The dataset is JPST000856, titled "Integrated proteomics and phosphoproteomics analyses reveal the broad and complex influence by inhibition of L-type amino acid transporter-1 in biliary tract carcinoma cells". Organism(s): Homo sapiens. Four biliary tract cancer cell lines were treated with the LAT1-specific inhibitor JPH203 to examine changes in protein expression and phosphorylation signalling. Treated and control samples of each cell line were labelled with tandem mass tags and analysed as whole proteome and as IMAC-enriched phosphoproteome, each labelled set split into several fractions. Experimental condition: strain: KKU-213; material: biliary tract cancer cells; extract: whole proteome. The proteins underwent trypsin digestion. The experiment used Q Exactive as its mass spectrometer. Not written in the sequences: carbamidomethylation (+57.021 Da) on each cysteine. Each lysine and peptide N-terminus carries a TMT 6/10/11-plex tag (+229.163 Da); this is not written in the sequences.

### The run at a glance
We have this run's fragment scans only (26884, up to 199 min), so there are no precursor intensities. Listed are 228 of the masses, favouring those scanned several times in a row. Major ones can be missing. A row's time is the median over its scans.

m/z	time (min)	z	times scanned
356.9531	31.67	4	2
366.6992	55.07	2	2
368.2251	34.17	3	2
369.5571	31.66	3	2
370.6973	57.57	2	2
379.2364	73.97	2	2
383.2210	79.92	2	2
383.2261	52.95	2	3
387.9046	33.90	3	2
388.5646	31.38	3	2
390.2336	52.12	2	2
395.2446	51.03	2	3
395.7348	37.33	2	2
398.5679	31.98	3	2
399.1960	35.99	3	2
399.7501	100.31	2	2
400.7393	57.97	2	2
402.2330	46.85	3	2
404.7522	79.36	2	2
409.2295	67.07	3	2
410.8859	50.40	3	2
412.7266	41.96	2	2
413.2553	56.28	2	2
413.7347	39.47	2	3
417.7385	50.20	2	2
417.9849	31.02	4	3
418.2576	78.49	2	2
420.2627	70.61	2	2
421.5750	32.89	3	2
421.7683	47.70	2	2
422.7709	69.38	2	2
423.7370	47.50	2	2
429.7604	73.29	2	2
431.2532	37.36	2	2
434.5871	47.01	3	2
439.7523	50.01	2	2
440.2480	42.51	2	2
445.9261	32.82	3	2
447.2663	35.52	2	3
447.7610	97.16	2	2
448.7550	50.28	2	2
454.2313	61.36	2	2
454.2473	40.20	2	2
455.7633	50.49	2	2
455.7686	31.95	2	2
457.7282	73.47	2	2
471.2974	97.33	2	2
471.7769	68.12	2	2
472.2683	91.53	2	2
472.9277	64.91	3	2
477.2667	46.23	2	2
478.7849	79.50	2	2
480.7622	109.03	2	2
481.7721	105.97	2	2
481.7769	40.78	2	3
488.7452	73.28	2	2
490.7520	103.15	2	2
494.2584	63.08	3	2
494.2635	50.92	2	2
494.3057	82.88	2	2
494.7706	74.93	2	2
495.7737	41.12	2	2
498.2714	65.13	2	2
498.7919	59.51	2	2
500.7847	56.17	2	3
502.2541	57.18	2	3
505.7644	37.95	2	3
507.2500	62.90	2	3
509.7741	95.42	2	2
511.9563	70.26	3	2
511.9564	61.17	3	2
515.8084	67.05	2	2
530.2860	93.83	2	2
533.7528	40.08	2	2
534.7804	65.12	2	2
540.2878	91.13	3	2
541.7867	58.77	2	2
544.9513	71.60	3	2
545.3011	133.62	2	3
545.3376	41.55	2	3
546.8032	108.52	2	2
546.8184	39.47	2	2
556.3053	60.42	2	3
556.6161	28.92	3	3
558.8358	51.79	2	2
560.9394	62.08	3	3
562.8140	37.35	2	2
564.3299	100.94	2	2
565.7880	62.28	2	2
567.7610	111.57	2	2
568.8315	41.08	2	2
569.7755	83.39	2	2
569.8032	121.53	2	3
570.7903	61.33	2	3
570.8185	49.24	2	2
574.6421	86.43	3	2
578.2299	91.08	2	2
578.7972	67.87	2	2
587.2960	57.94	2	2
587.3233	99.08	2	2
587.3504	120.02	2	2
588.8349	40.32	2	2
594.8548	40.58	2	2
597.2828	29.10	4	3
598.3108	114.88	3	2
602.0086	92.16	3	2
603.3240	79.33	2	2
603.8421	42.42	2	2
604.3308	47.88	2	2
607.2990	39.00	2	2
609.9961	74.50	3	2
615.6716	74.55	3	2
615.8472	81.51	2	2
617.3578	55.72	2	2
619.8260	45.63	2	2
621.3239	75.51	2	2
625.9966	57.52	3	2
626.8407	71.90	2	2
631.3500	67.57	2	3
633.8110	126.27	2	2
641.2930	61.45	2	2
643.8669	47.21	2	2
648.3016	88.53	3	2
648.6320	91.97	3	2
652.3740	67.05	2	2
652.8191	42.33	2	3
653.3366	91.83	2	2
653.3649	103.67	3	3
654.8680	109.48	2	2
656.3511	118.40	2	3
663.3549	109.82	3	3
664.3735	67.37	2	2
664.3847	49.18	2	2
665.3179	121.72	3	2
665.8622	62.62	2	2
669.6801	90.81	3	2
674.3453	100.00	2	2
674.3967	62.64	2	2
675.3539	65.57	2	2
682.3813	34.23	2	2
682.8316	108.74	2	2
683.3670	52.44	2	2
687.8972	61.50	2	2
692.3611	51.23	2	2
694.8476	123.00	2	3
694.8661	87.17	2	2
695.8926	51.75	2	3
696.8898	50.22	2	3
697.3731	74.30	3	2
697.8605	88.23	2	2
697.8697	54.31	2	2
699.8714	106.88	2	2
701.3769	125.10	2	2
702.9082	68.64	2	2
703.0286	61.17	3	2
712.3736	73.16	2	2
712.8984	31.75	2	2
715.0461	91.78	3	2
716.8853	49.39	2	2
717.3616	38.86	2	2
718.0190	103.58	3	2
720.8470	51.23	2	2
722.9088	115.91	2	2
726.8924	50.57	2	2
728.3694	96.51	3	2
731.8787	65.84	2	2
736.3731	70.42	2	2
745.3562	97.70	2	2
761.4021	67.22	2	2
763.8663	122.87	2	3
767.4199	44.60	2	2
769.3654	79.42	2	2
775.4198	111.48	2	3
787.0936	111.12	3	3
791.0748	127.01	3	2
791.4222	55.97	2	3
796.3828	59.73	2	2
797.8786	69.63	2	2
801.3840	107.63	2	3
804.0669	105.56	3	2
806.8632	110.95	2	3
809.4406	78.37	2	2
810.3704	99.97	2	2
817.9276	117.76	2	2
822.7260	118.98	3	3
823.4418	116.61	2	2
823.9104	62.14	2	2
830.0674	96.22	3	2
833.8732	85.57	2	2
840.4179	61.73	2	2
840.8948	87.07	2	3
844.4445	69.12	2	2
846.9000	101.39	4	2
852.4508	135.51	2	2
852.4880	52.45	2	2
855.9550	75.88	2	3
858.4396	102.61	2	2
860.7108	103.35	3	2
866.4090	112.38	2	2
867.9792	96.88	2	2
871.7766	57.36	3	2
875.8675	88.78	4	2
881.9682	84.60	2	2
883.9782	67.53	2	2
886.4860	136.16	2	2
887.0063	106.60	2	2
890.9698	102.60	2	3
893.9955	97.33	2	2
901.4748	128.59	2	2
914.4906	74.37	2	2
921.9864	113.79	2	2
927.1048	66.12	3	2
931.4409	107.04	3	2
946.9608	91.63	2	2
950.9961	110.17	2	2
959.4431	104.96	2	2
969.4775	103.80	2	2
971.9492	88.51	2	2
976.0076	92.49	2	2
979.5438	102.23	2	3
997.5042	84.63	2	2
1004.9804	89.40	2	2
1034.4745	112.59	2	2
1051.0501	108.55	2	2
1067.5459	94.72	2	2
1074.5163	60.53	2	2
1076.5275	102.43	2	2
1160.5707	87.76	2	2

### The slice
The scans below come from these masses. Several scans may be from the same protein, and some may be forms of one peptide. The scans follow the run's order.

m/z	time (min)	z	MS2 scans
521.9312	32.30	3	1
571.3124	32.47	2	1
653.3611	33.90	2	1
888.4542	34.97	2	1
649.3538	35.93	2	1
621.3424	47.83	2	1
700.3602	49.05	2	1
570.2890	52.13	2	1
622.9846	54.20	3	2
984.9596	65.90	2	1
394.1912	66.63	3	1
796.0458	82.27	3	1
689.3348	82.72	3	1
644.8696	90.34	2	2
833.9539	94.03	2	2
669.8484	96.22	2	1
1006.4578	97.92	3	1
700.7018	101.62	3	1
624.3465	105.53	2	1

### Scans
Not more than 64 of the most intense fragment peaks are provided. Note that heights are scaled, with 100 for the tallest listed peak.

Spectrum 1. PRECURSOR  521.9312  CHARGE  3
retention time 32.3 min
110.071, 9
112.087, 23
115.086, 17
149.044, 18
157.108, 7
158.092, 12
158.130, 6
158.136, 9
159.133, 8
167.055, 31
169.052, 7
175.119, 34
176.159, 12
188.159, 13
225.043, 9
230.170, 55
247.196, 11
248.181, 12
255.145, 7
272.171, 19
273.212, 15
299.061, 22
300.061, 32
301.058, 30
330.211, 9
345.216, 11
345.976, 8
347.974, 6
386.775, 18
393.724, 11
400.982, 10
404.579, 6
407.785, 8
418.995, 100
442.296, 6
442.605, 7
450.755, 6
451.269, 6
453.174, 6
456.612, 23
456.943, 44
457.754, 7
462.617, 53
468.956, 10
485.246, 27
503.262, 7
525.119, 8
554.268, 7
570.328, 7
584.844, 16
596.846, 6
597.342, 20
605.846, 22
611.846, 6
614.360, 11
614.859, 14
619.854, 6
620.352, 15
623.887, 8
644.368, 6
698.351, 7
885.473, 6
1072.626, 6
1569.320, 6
Hits: unidentified

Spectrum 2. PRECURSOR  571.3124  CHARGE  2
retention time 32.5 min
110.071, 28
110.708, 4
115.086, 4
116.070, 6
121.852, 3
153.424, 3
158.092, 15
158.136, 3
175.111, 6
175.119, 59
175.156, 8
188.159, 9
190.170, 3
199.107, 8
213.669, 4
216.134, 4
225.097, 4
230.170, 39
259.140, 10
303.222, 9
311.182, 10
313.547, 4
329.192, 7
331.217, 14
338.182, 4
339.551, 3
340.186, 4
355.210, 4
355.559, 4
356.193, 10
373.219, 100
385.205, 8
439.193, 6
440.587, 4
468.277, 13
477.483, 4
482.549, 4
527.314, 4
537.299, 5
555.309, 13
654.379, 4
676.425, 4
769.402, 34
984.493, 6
Hits:
1. THSVDPTR | 99%
Peak identities: 373.219 (y3), 175.119 (y1), 230.170 (intact tag), 769.402 (b5), 110.071 (imm. H), 158.092 (y1-NH3), 331.217 (b1), 555.309 (b3), 468.277 (b2), 259.140 (y2-NH3), 356.193 (y3-NH3), 303.222 (a1), 385.205 (b5²⁺), 199.107 (internal PT), 439.193 (internal HSVD), 537.299 (b3-H2O), 654.379 (b4), 527.314 (a3), 225.097 (internal HS), 355.210 (y3-H2O)

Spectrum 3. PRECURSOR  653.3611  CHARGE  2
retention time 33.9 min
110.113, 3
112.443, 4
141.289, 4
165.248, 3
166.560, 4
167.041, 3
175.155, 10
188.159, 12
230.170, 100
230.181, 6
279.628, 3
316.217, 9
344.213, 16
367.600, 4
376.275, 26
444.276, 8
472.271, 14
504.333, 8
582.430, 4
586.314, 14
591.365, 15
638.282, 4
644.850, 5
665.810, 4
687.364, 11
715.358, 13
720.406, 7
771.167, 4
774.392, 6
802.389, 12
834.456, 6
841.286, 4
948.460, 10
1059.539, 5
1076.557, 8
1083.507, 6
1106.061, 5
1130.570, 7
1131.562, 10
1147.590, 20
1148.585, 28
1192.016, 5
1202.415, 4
Hits:
1. NQNESQK | 99%
Peak identities: 230.170 (intact tag), 376.275 (y1), 344.213 (b1), 591.365 (y3), 472.271 (b2), 586.314 (b3), 715.358 (b4), 802.389 (b5), 687.364 (a4), 316.217 (a1), 444.276 (a2), 504.333 (y2), 720.406 (y4), 834.456 (y5), 774.392 (a5), 644.850 (prec-NH3²⁺)

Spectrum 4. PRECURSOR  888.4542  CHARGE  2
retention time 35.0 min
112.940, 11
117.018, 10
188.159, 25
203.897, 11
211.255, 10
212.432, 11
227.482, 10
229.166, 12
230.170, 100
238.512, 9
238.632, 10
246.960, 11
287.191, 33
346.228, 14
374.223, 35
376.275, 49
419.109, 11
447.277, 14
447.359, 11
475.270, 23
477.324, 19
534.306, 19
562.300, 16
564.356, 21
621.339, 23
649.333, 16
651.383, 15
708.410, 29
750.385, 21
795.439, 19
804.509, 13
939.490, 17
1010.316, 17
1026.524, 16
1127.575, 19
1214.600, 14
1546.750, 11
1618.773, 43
Hits:
1. GSTSSTSGSSGSSTK | 99%
Peak identities: 230.170 (intact tag), 376.275 (y1), 374.223 (b2), 287.191 (b1), 708.410 (y5), 475.270 (b3), 621.339 (a5), 750.385 (b6), 564.356 (y3), 795.439 (y6), 477.324 (y2), 534.306 (a4), 1127.575 (y10), 939.490 (y8), 649.333 (b5), 562.300 (b4), 1026.524 (y9), 651.383 (y4), 447.277 (a3), 1214.600 (y11), 346.228 (a2)

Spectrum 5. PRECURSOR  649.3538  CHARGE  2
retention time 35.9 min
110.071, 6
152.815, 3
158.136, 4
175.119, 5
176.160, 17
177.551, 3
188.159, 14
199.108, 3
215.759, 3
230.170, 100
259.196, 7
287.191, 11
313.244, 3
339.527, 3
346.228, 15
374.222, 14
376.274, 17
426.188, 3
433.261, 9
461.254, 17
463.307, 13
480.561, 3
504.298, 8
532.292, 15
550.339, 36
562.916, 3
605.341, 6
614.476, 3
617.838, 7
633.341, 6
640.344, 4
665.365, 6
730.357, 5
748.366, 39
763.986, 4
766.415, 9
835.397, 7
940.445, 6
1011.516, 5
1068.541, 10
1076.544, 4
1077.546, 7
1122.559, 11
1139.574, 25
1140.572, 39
Hits:
1. GSSATDSSK | 99%
Peak identities: 230.170 (intact tag), 748.366 (b6), 550.339 (y3), 376.274 (y1), 461.254 (b3), 532.292 (b4), 346.228 (a2), 374.222 (b2), 463.307 (y2), 287.191 (b1), 766.415 (y5), 433.261 (a3), 504.298 (a4), 259.196 (a1), 835.397 (b7), 633.341 (b5), 605.341 (a5), 665.365 (y4), 730.357 (b6-H2O), 1011.516 (y8), 640.344 (prec-H2O²⁺)

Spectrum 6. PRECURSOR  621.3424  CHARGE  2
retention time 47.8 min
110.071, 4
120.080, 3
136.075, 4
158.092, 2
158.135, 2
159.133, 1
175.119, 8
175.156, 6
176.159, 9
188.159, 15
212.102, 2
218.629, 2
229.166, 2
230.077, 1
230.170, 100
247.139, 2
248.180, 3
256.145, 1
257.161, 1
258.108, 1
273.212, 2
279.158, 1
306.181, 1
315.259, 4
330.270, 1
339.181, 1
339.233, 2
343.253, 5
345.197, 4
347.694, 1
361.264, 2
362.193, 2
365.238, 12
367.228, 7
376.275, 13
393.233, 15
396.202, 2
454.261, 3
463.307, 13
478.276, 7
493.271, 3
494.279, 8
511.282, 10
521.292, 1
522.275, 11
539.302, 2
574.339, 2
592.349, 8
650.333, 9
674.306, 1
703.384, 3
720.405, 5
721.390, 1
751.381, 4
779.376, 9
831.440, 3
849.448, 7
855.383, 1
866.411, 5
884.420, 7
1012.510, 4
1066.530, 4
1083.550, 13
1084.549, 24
Hits:
1. SFGEESK | 90%
Peak identities: 230.170 (intact tag), 376.275 (y1), 463.307 (y2), 779.376 (b5), 650.333 (b4), 592.349 (y3), 866.411 (b6), 751.381 (a5), 703.384 (y4-H2O), 120.080 (imm. F), 574.339 (y3-H2O), 721.390 (y4), 521.292 (b3)

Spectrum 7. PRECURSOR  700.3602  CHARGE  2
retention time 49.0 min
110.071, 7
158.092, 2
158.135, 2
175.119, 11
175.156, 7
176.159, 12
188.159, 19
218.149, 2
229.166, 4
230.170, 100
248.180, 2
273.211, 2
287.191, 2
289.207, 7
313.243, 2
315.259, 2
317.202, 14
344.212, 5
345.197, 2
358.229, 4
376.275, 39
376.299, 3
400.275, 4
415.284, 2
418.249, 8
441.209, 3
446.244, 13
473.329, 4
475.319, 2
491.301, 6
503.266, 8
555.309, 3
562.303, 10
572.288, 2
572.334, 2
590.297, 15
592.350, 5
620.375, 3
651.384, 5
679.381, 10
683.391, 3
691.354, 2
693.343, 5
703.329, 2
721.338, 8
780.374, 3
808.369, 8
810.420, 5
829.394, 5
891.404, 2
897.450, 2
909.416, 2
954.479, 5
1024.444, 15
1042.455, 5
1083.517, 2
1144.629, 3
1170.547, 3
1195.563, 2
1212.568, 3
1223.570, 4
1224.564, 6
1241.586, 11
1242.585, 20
Hits:
1. SEGSMSTDK | 99%
Peak identities: 230.170 (intact tag), 376.275 (y1), 1024.444 (b8), 590.297 (b4), 317.202 (b1), 446.244 (b2), 562.303 (a4), 679.381 (y4), 721.338 (b5), 503.266 (b3), 418.249 (a2), 808.369 (b6), 289.207 (a1), 491.301 (y2), 592.350 (y3), 954.479 (y7), 693.343 (a5), 810.420 (y5), 780.374 (a6), 1083.517 (y8), 691.354 (prec-H2O²⁺), 897.450 (y6), 909.416 (b7), 891.404 (b7-H2O), 703.329 (b5-H2O), 572.288 (b4-H2O)

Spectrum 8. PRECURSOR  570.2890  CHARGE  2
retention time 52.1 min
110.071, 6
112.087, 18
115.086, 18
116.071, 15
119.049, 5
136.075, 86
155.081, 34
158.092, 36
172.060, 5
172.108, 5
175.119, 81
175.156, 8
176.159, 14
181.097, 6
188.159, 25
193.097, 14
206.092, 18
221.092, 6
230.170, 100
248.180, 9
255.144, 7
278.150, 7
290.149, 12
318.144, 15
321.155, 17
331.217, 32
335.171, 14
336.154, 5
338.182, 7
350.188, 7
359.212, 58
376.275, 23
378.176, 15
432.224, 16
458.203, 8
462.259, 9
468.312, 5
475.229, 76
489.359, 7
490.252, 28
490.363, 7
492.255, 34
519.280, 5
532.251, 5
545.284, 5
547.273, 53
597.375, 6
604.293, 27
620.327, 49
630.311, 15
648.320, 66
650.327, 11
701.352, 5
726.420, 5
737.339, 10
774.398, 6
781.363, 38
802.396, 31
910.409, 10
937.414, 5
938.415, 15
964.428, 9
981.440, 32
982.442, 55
Hits:
1. EMGTPGYR | 99%
Peak identities: 230.170 (intact tag), 136.075 (imm. Y), 175.119 (y1), 475.229 (y4-NH3), 648.320 (b4), 359.212 (b1), 547.273 (b3), 620.327 (a4), 781.363 (y7), 158.092 (y1-NH3), 155.081 (internal PG), 492.255 (y4), 331.217 (a1), 802.396 (b6), 490.252 (b2), 112.087 (imm. R-NH3), 321.155 (y2-NH3), 378.176 (y3-NH3), 318.144 (internal PGY), 630.311 (b4-H2O), 193.097 (internal GY-CO), 650.327 (y6), 462.259 (a2), 338.182 (y2), 774.398 (a6), 221.092 (internal GY), 519.280 (a3)

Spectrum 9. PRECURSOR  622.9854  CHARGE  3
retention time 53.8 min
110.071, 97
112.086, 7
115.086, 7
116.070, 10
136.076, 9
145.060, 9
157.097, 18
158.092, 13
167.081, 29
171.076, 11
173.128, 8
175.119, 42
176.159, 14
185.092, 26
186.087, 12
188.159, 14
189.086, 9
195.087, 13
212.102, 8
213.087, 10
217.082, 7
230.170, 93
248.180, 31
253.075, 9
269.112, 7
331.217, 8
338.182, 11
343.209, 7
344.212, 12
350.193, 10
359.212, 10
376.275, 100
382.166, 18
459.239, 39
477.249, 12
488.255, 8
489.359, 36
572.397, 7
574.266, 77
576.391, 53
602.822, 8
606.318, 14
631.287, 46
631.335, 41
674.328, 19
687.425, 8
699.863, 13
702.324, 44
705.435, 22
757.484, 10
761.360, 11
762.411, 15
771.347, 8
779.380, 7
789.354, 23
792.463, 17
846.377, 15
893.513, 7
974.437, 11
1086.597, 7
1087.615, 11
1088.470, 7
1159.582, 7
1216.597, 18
Hits:
1. NDN(deam)GASGQTSESIK | 99%
Peak identities: 376.275 (y1), 230.170 (intact tag), 574.266 (b3), 576.391 (y3), 631.287 (b4), 702.324 (b5), 459.239 (b2), 489.359 (y2), 789.354 (b6), 705.435 (y4), 674.328 (a5), 792.463 (y5), 846.377 (b7), 344.212 (b1), 761.360 (a6), 974.437 (b8), 687.425 (y4-H2O), 771.347 (b6-H2O), 893.513 (y6)

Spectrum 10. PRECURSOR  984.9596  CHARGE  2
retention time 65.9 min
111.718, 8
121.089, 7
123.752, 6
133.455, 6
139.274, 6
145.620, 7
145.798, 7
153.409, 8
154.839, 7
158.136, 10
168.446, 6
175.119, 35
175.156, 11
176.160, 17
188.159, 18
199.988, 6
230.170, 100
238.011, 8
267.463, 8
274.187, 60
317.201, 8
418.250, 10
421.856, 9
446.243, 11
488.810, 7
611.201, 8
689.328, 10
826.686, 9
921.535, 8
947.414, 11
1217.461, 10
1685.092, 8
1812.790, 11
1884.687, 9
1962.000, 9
Hits: no reliable match

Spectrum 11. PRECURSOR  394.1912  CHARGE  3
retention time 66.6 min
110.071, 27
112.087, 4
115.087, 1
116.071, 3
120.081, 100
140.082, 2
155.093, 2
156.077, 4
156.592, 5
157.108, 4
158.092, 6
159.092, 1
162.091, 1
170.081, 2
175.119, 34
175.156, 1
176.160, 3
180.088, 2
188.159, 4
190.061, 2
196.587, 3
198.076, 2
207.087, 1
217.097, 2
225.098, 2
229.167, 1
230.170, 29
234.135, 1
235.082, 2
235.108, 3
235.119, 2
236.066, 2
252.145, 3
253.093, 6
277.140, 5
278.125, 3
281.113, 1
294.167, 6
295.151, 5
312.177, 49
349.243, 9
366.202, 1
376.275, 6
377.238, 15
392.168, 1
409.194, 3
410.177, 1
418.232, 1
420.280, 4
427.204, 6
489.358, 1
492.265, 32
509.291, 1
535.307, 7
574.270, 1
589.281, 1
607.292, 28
Hits:
1. FN(deam)DFDHR | 99%
Peak identities: 120.081 (imm. F), 312.177 (y2), 175.119 (y1), 492.265 (b2), 230.170 (intact tag), 607.292 (b3), 110.071 (imm. H), 377.238 (b1), 349.243 (a1), 427.204 (y3), 253.093 (internal DH), 294.167 (y2-H2O), 158.092 (y1-NH3), 295.151 (y2-NH3), 156.592 (y2²⁺), 112.087 (imm. R-NH3), 157.108 (y1-H2O), 409.194 (y3-H2O), 225.098 (internal DH-CO), 589.281 (b3-H2O), 410.177 (y3-NH3), 574.270 (y4)

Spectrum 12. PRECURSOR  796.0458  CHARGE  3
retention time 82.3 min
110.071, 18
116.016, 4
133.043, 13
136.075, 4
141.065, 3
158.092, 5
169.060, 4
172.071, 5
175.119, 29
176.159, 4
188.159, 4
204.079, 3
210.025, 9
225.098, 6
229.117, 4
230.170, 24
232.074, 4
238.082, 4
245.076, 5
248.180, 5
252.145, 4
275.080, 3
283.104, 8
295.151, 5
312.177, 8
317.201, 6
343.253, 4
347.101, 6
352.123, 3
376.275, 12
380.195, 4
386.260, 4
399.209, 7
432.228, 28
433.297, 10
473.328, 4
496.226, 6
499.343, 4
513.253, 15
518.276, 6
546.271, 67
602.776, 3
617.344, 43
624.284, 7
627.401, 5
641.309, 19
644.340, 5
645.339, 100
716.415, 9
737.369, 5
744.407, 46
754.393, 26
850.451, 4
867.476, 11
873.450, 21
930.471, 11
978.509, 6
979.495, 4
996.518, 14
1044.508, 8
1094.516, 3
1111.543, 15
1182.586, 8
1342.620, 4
Hits:
1. SDNVVEGNCADELLQNSHR | 99%
Peak identities: 645.339 (b4), 546.271 (b3), 744.407 (b5), 617.344 (a4), 175.119 (y1), 432.228 (b2), 754.393 (y6), 230.170 (intact tag), 873.450 (b6), 641.309 (y5), 110.071 (imm. H), 513.253 (y4), 1111.543 (y9), 996.518 (y8), 133.043 (imm. C(cam)), 867.476 (y7), 930.471 (b7), 716.415 (a5), 312.177 (y2), 1044.508 (b8), 1182.586 (y10), 399.209 (y3), 624.284 (y5-NH3), 347.101 (internal CAD), 225.098 (internal SH), 496.226 (y4-NH3), 978.509 (y8-H2O), 518.276 (a3), 317.201 (b1), 158.092 (y1-NH3), 245.076 (internal DE), 295.151 (y2-NH3), 737.369 (y6-NH3), 172.071 (internal GN), 232.074 (internal CA), 1342.620 (y11), 229.117 (internal VE), 979.495 (y8-NH3), 850.451 (y7-NH3), 1094.516 (y9-NH3), 275.080 (internal NC), 204.079 (internal CA-CO)

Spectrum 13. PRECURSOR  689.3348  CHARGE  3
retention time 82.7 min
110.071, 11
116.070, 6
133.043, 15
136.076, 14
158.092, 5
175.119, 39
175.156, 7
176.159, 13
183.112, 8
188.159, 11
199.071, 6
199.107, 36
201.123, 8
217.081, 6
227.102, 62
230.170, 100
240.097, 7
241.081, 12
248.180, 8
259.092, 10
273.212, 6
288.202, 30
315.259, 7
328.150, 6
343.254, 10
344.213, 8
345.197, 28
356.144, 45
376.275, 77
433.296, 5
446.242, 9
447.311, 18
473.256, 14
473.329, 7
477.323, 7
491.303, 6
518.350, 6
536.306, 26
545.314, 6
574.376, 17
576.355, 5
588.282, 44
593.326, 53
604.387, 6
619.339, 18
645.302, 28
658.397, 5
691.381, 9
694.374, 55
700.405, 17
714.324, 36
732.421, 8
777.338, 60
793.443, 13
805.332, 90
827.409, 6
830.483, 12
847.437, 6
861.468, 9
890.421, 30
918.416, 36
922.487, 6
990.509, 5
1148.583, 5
Hits:
1. DQDGCLPEEVTGCK | 99%
Peak identities: 230.170 (intact tag), 805.332 (b5), 376.275 (y1), 777.338 (a5), 694.374 (y4), 593.326 (y3), 356.144 (internal PEE), 588.282 (b3), 918.416 (b6), 890.421 (a6), 645.302 (b4), 345.197 (b1), 536.306 (y2), 133.043 (imm. C(cam)), 473.256 (b2), 793.443 (y5), 922.487 (y6), 1148.583 (y8)

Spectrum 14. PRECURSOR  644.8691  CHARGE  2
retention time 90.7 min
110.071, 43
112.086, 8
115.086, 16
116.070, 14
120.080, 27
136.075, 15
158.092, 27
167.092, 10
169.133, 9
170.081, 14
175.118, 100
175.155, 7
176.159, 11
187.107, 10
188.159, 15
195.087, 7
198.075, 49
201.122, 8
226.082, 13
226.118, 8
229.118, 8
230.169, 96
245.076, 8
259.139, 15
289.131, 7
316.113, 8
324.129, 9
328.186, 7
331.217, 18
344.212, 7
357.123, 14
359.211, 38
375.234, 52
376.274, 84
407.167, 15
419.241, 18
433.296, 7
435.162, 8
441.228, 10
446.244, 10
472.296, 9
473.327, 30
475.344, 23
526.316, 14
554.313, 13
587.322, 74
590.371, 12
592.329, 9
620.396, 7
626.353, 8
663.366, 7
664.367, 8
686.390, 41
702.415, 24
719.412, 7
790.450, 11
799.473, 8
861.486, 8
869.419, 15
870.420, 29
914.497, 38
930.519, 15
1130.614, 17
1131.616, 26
Hits:
1. EIDVIDVTR | 99%
Peak identities: 175.118 (y1), 230.169 (intact tag), 587.322 (b3), 375.234 (y3), 686.390 (b4), 359.211 (b1), 914.497 (b6), 158.092 (y1-NH3), 702.415 (y6), 331.217 (a1), 259.139 (y2-NH3), 930.519 (y8), 472.296 (b2), 799.473 (b5), 112.086 (imm. R-NH3), 328.186 (internal IDV)

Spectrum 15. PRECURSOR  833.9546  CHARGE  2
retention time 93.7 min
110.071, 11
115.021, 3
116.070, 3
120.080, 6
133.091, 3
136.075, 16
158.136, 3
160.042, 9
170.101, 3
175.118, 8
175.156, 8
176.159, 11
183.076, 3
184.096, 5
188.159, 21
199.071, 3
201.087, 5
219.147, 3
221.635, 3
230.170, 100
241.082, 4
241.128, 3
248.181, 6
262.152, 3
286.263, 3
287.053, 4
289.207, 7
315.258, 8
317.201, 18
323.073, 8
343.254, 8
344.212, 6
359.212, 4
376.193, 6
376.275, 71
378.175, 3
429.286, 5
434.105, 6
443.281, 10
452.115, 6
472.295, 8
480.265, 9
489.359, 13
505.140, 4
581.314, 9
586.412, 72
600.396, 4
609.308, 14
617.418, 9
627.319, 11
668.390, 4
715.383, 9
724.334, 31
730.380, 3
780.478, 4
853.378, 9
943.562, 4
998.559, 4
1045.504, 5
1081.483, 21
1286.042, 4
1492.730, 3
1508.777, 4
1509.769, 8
Hits:
1. SYEN(deam)ELDPLK | 99%
Peak identities: 230.170 (intact tag), 586.412 (y3), 376.275 (y1), 724.334 (b4), 1081.483 (b7), 317.201 (b1), 136.075 (imm. Y), 609.308 (b3), 489.359 (y2), 480.265 (b2), 581.314 (a3), 853.378 (b5), 289.207 (a1), 943.562 (y6)

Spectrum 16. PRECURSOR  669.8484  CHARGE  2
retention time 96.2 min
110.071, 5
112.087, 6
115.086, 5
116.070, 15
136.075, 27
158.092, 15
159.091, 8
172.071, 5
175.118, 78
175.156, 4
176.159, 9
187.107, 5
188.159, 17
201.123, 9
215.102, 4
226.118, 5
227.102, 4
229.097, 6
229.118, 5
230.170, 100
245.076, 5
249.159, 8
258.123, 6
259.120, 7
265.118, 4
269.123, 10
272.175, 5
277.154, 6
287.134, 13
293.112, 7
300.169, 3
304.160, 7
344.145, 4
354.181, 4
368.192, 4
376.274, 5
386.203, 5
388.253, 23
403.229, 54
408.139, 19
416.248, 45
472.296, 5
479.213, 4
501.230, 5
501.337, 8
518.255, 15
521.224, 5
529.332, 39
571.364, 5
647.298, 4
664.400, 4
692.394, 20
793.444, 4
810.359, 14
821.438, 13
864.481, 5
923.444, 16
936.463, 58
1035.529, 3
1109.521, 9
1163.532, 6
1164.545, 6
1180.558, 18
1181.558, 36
Hits:
1. WIYEDVER | 99%
Peak identities: 230.170 (intact tag), 175.118 (y1), 936.463 (b5), 403.229 (y3), 416.248 (b1), 529.332 (b2), 136.075 (imm. Y), 388.253 (a1), 692.394 (b3), 408.139 (internal YED), 923.444 (y7), 518.255 (y4), 158.092 (y1-NH3), 810.359 (y6), 287.134 (y2-NH3), 821.438 (b4), 201.123 (internal VE-CO), 159.091 (imm. W), 501.337 (a2), 249.159 (internal IY-CO), 293.112 (internal YE), 304.160 (y2), 112.087 (imm. R-NH3), 277.154 (internal IY), 187.107 (internal DV-CO), 229.118 (internal VE), 521.224 (internal IYED), 501.230 (y4-NH3), 245.076 (internal ED), 386.203 (y3-NH3), 215.102 (internal DV), 344.145 (internal EDV), 265.118 (internal YE-CO), 647.298 (y5), 793.444 (a4), 664.400 (a3), 1035.529 (b6)

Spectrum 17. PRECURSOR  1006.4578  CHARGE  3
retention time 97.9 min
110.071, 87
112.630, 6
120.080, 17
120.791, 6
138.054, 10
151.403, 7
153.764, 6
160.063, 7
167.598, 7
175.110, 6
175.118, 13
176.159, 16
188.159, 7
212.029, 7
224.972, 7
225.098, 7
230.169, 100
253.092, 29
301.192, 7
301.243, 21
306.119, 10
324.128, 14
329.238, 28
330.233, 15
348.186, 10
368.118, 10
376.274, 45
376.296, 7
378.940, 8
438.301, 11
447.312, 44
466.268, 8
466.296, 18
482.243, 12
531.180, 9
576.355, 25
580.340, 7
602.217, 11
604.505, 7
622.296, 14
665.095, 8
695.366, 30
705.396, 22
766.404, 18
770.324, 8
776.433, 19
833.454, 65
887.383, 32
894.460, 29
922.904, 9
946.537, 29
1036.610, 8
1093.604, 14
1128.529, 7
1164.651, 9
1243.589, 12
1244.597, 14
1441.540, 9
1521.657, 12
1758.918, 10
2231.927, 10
Hits:
1. VHNDAQSFDY(ph)DHDAFLGAEEAK | 95%
2. VHNDAQS(ph)FDYDHDAFLGAEEAK | 5%
Peak identities under the best match: 230.169 (intact tag), 110.071 (imm. H), 833.454 (y6), 376.274 (y1), 447.312 (y2), 695.366 (b4), 946.537 (y7), 253.092 (internal DH), 894.460 (b6), 329.238 (b1), 576.355 (y3), 705.396 (y4), 301.243 (a1), 776.433 (y5), 766.404 (b5), 466.296 (b2), 120.080 (imm. F), 622.296 (b9²⁺), 1244.597 (b9 M+1), 1093.604 (y8), 324.128 (internal HDA), 1243.589 (b9), 482.243 (b7-H2O²⁺), 438.301 (a2), 368.118 (internal DHD), 348.186 (b4²⁺), 1164.651 (y9), 225.098 (internal DH-CO), 580.340 (b3)

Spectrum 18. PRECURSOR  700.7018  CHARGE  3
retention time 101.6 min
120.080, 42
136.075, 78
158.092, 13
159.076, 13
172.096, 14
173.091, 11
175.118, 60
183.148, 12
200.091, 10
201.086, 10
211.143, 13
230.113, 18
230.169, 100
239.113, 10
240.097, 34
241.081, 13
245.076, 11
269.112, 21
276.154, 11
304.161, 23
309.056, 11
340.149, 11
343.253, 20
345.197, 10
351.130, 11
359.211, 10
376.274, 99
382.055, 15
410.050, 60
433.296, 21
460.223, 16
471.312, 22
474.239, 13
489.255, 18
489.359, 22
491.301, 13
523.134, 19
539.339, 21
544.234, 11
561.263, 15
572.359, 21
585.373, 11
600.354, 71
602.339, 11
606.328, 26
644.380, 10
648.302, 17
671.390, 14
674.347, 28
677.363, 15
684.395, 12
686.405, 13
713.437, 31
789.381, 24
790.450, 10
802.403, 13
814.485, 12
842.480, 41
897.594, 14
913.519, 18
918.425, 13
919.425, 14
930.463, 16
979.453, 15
Hits:
1. LQELEAEQQQIQEER | 90%
Peak identities: 230.169 (intact tag), 600.354 (b3), 175.118 (y1), 842.480 (b5), 713.437 (b4), 674.347 (y5), 304.161 (y2), 471.312 (b2), 572.359 (a3), 343.253 (b1), 913.519 (b6), 930.463 (y7), 561.263 (y4), 158.092 (y1-NH3), 802.403 (y6), 814.485 (a5), 544.234 (y4-NH3)

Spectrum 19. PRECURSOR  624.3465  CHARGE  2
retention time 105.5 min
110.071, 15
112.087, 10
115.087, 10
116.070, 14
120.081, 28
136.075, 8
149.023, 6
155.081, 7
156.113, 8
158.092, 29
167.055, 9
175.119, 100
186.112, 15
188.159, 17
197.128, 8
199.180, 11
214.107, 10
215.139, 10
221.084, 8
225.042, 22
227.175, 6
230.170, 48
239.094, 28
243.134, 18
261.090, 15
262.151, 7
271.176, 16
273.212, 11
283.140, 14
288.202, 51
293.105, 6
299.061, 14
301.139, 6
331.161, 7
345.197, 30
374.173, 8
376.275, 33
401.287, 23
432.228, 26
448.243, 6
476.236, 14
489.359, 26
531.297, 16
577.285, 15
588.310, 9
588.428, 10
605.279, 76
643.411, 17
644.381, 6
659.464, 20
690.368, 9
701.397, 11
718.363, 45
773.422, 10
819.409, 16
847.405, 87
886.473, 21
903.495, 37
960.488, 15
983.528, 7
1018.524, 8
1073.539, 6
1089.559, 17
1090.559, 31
Hits:
1. DMELELLR | 99%
Peak identities: 175.119 (y1), 847.405 (b5), 605.279 (b3), 288.202 (y2), 230.170 (intact tag), 718.363 (b4), 903.495 (y7), 345.197 (b1), 158.092 (y1-NH3), 401.287 (y3), 886.473 (y7-NH3), 243.134 (internal EL), 643.411 (y5), 271.176 (y2-NH3), 819.409 (a5), 577.285 (a3), 960.488 (b6), 261.090 (internal ME), 476.236 (b2), 199.180 (internal LL-CO), 215.139 (internal EL-CO), 112.087 (imm. R-NH3), 690.368 (a4), 374.173 (internal MEL), 227.175 (internal LL), 448.243 (a2)

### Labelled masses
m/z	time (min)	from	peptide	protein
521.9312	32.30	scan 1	not assigned	-
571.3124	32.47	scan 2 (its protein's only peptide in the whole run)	THSVDPTR	ZDHHC17 (rests on one peptide)
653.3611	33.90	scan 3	NQNESQK	PWWP2A
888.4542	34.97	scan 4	GSTSSTSGSSGSSTK	SLTM
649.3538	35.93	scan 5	GSSATDSSK	PWWP2A
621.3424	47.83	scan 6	SFGEESK	AKAP9
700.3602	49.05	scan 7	SEGSMSTDK	SLTM
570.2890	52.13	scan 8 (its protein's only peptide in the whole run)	EMGTPGYR	RPL7L1 (rests on one peptide)
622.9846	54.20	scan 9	NDN(deam)GASGQTSESIK	SLTM
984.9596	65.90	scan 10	not assigned	-
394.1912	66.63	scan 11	FN(deam)DFDHR	SLTM
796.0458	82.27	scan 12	SDNVVEGNCADELLQNSHR	GATC
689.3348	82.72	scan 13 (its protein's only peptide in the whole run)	DQDGCLPEEVTGCK	ACBD6 (rests on one peptide)
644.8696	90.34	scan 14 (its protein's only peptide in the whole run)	EIDVIDVTR	PHF8 (rests on one peptide)
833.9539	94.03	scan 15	SYEN(deam)ELDPLK	RAD50
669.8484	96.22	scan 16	WIYEDVER	CALU
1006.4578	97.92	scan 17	VHNDAQSFDY(ph)DHDAFLGAEEAK (site uncertain)	CALU
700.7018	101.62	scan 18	LQELEAEQQQIQEER	AKAP9
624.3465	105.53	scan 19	DMELELLR	LAMB3

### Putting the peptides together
- Scans 3 and 5: 2 peptides of PWWP domain-containing protein 2A (PWWP2A, Q96N64). These scans cover residues 339-347 and 375-381 of its 755 residues.
- Scans 4, 7, 9 and 11: 4 peptides of SAFB-like transcription modulator (SLTM, Q9NWH9). These scans cover residues 370-384, 528-541, 768-774 and 885-893 of its 1034 residues.
- Scans 6 and 18: 2 peptides of A-kinase anchor protein 9 (AKAP9, Q99996). These scans cover residues 1041-1047 and 1959-1973 of its 3907 residues.
- Scans 16 and 17: 2 peptides of Calumenin (CALU, O43852). These scans cover residues 38-59 and 104-111 of its 315 residues.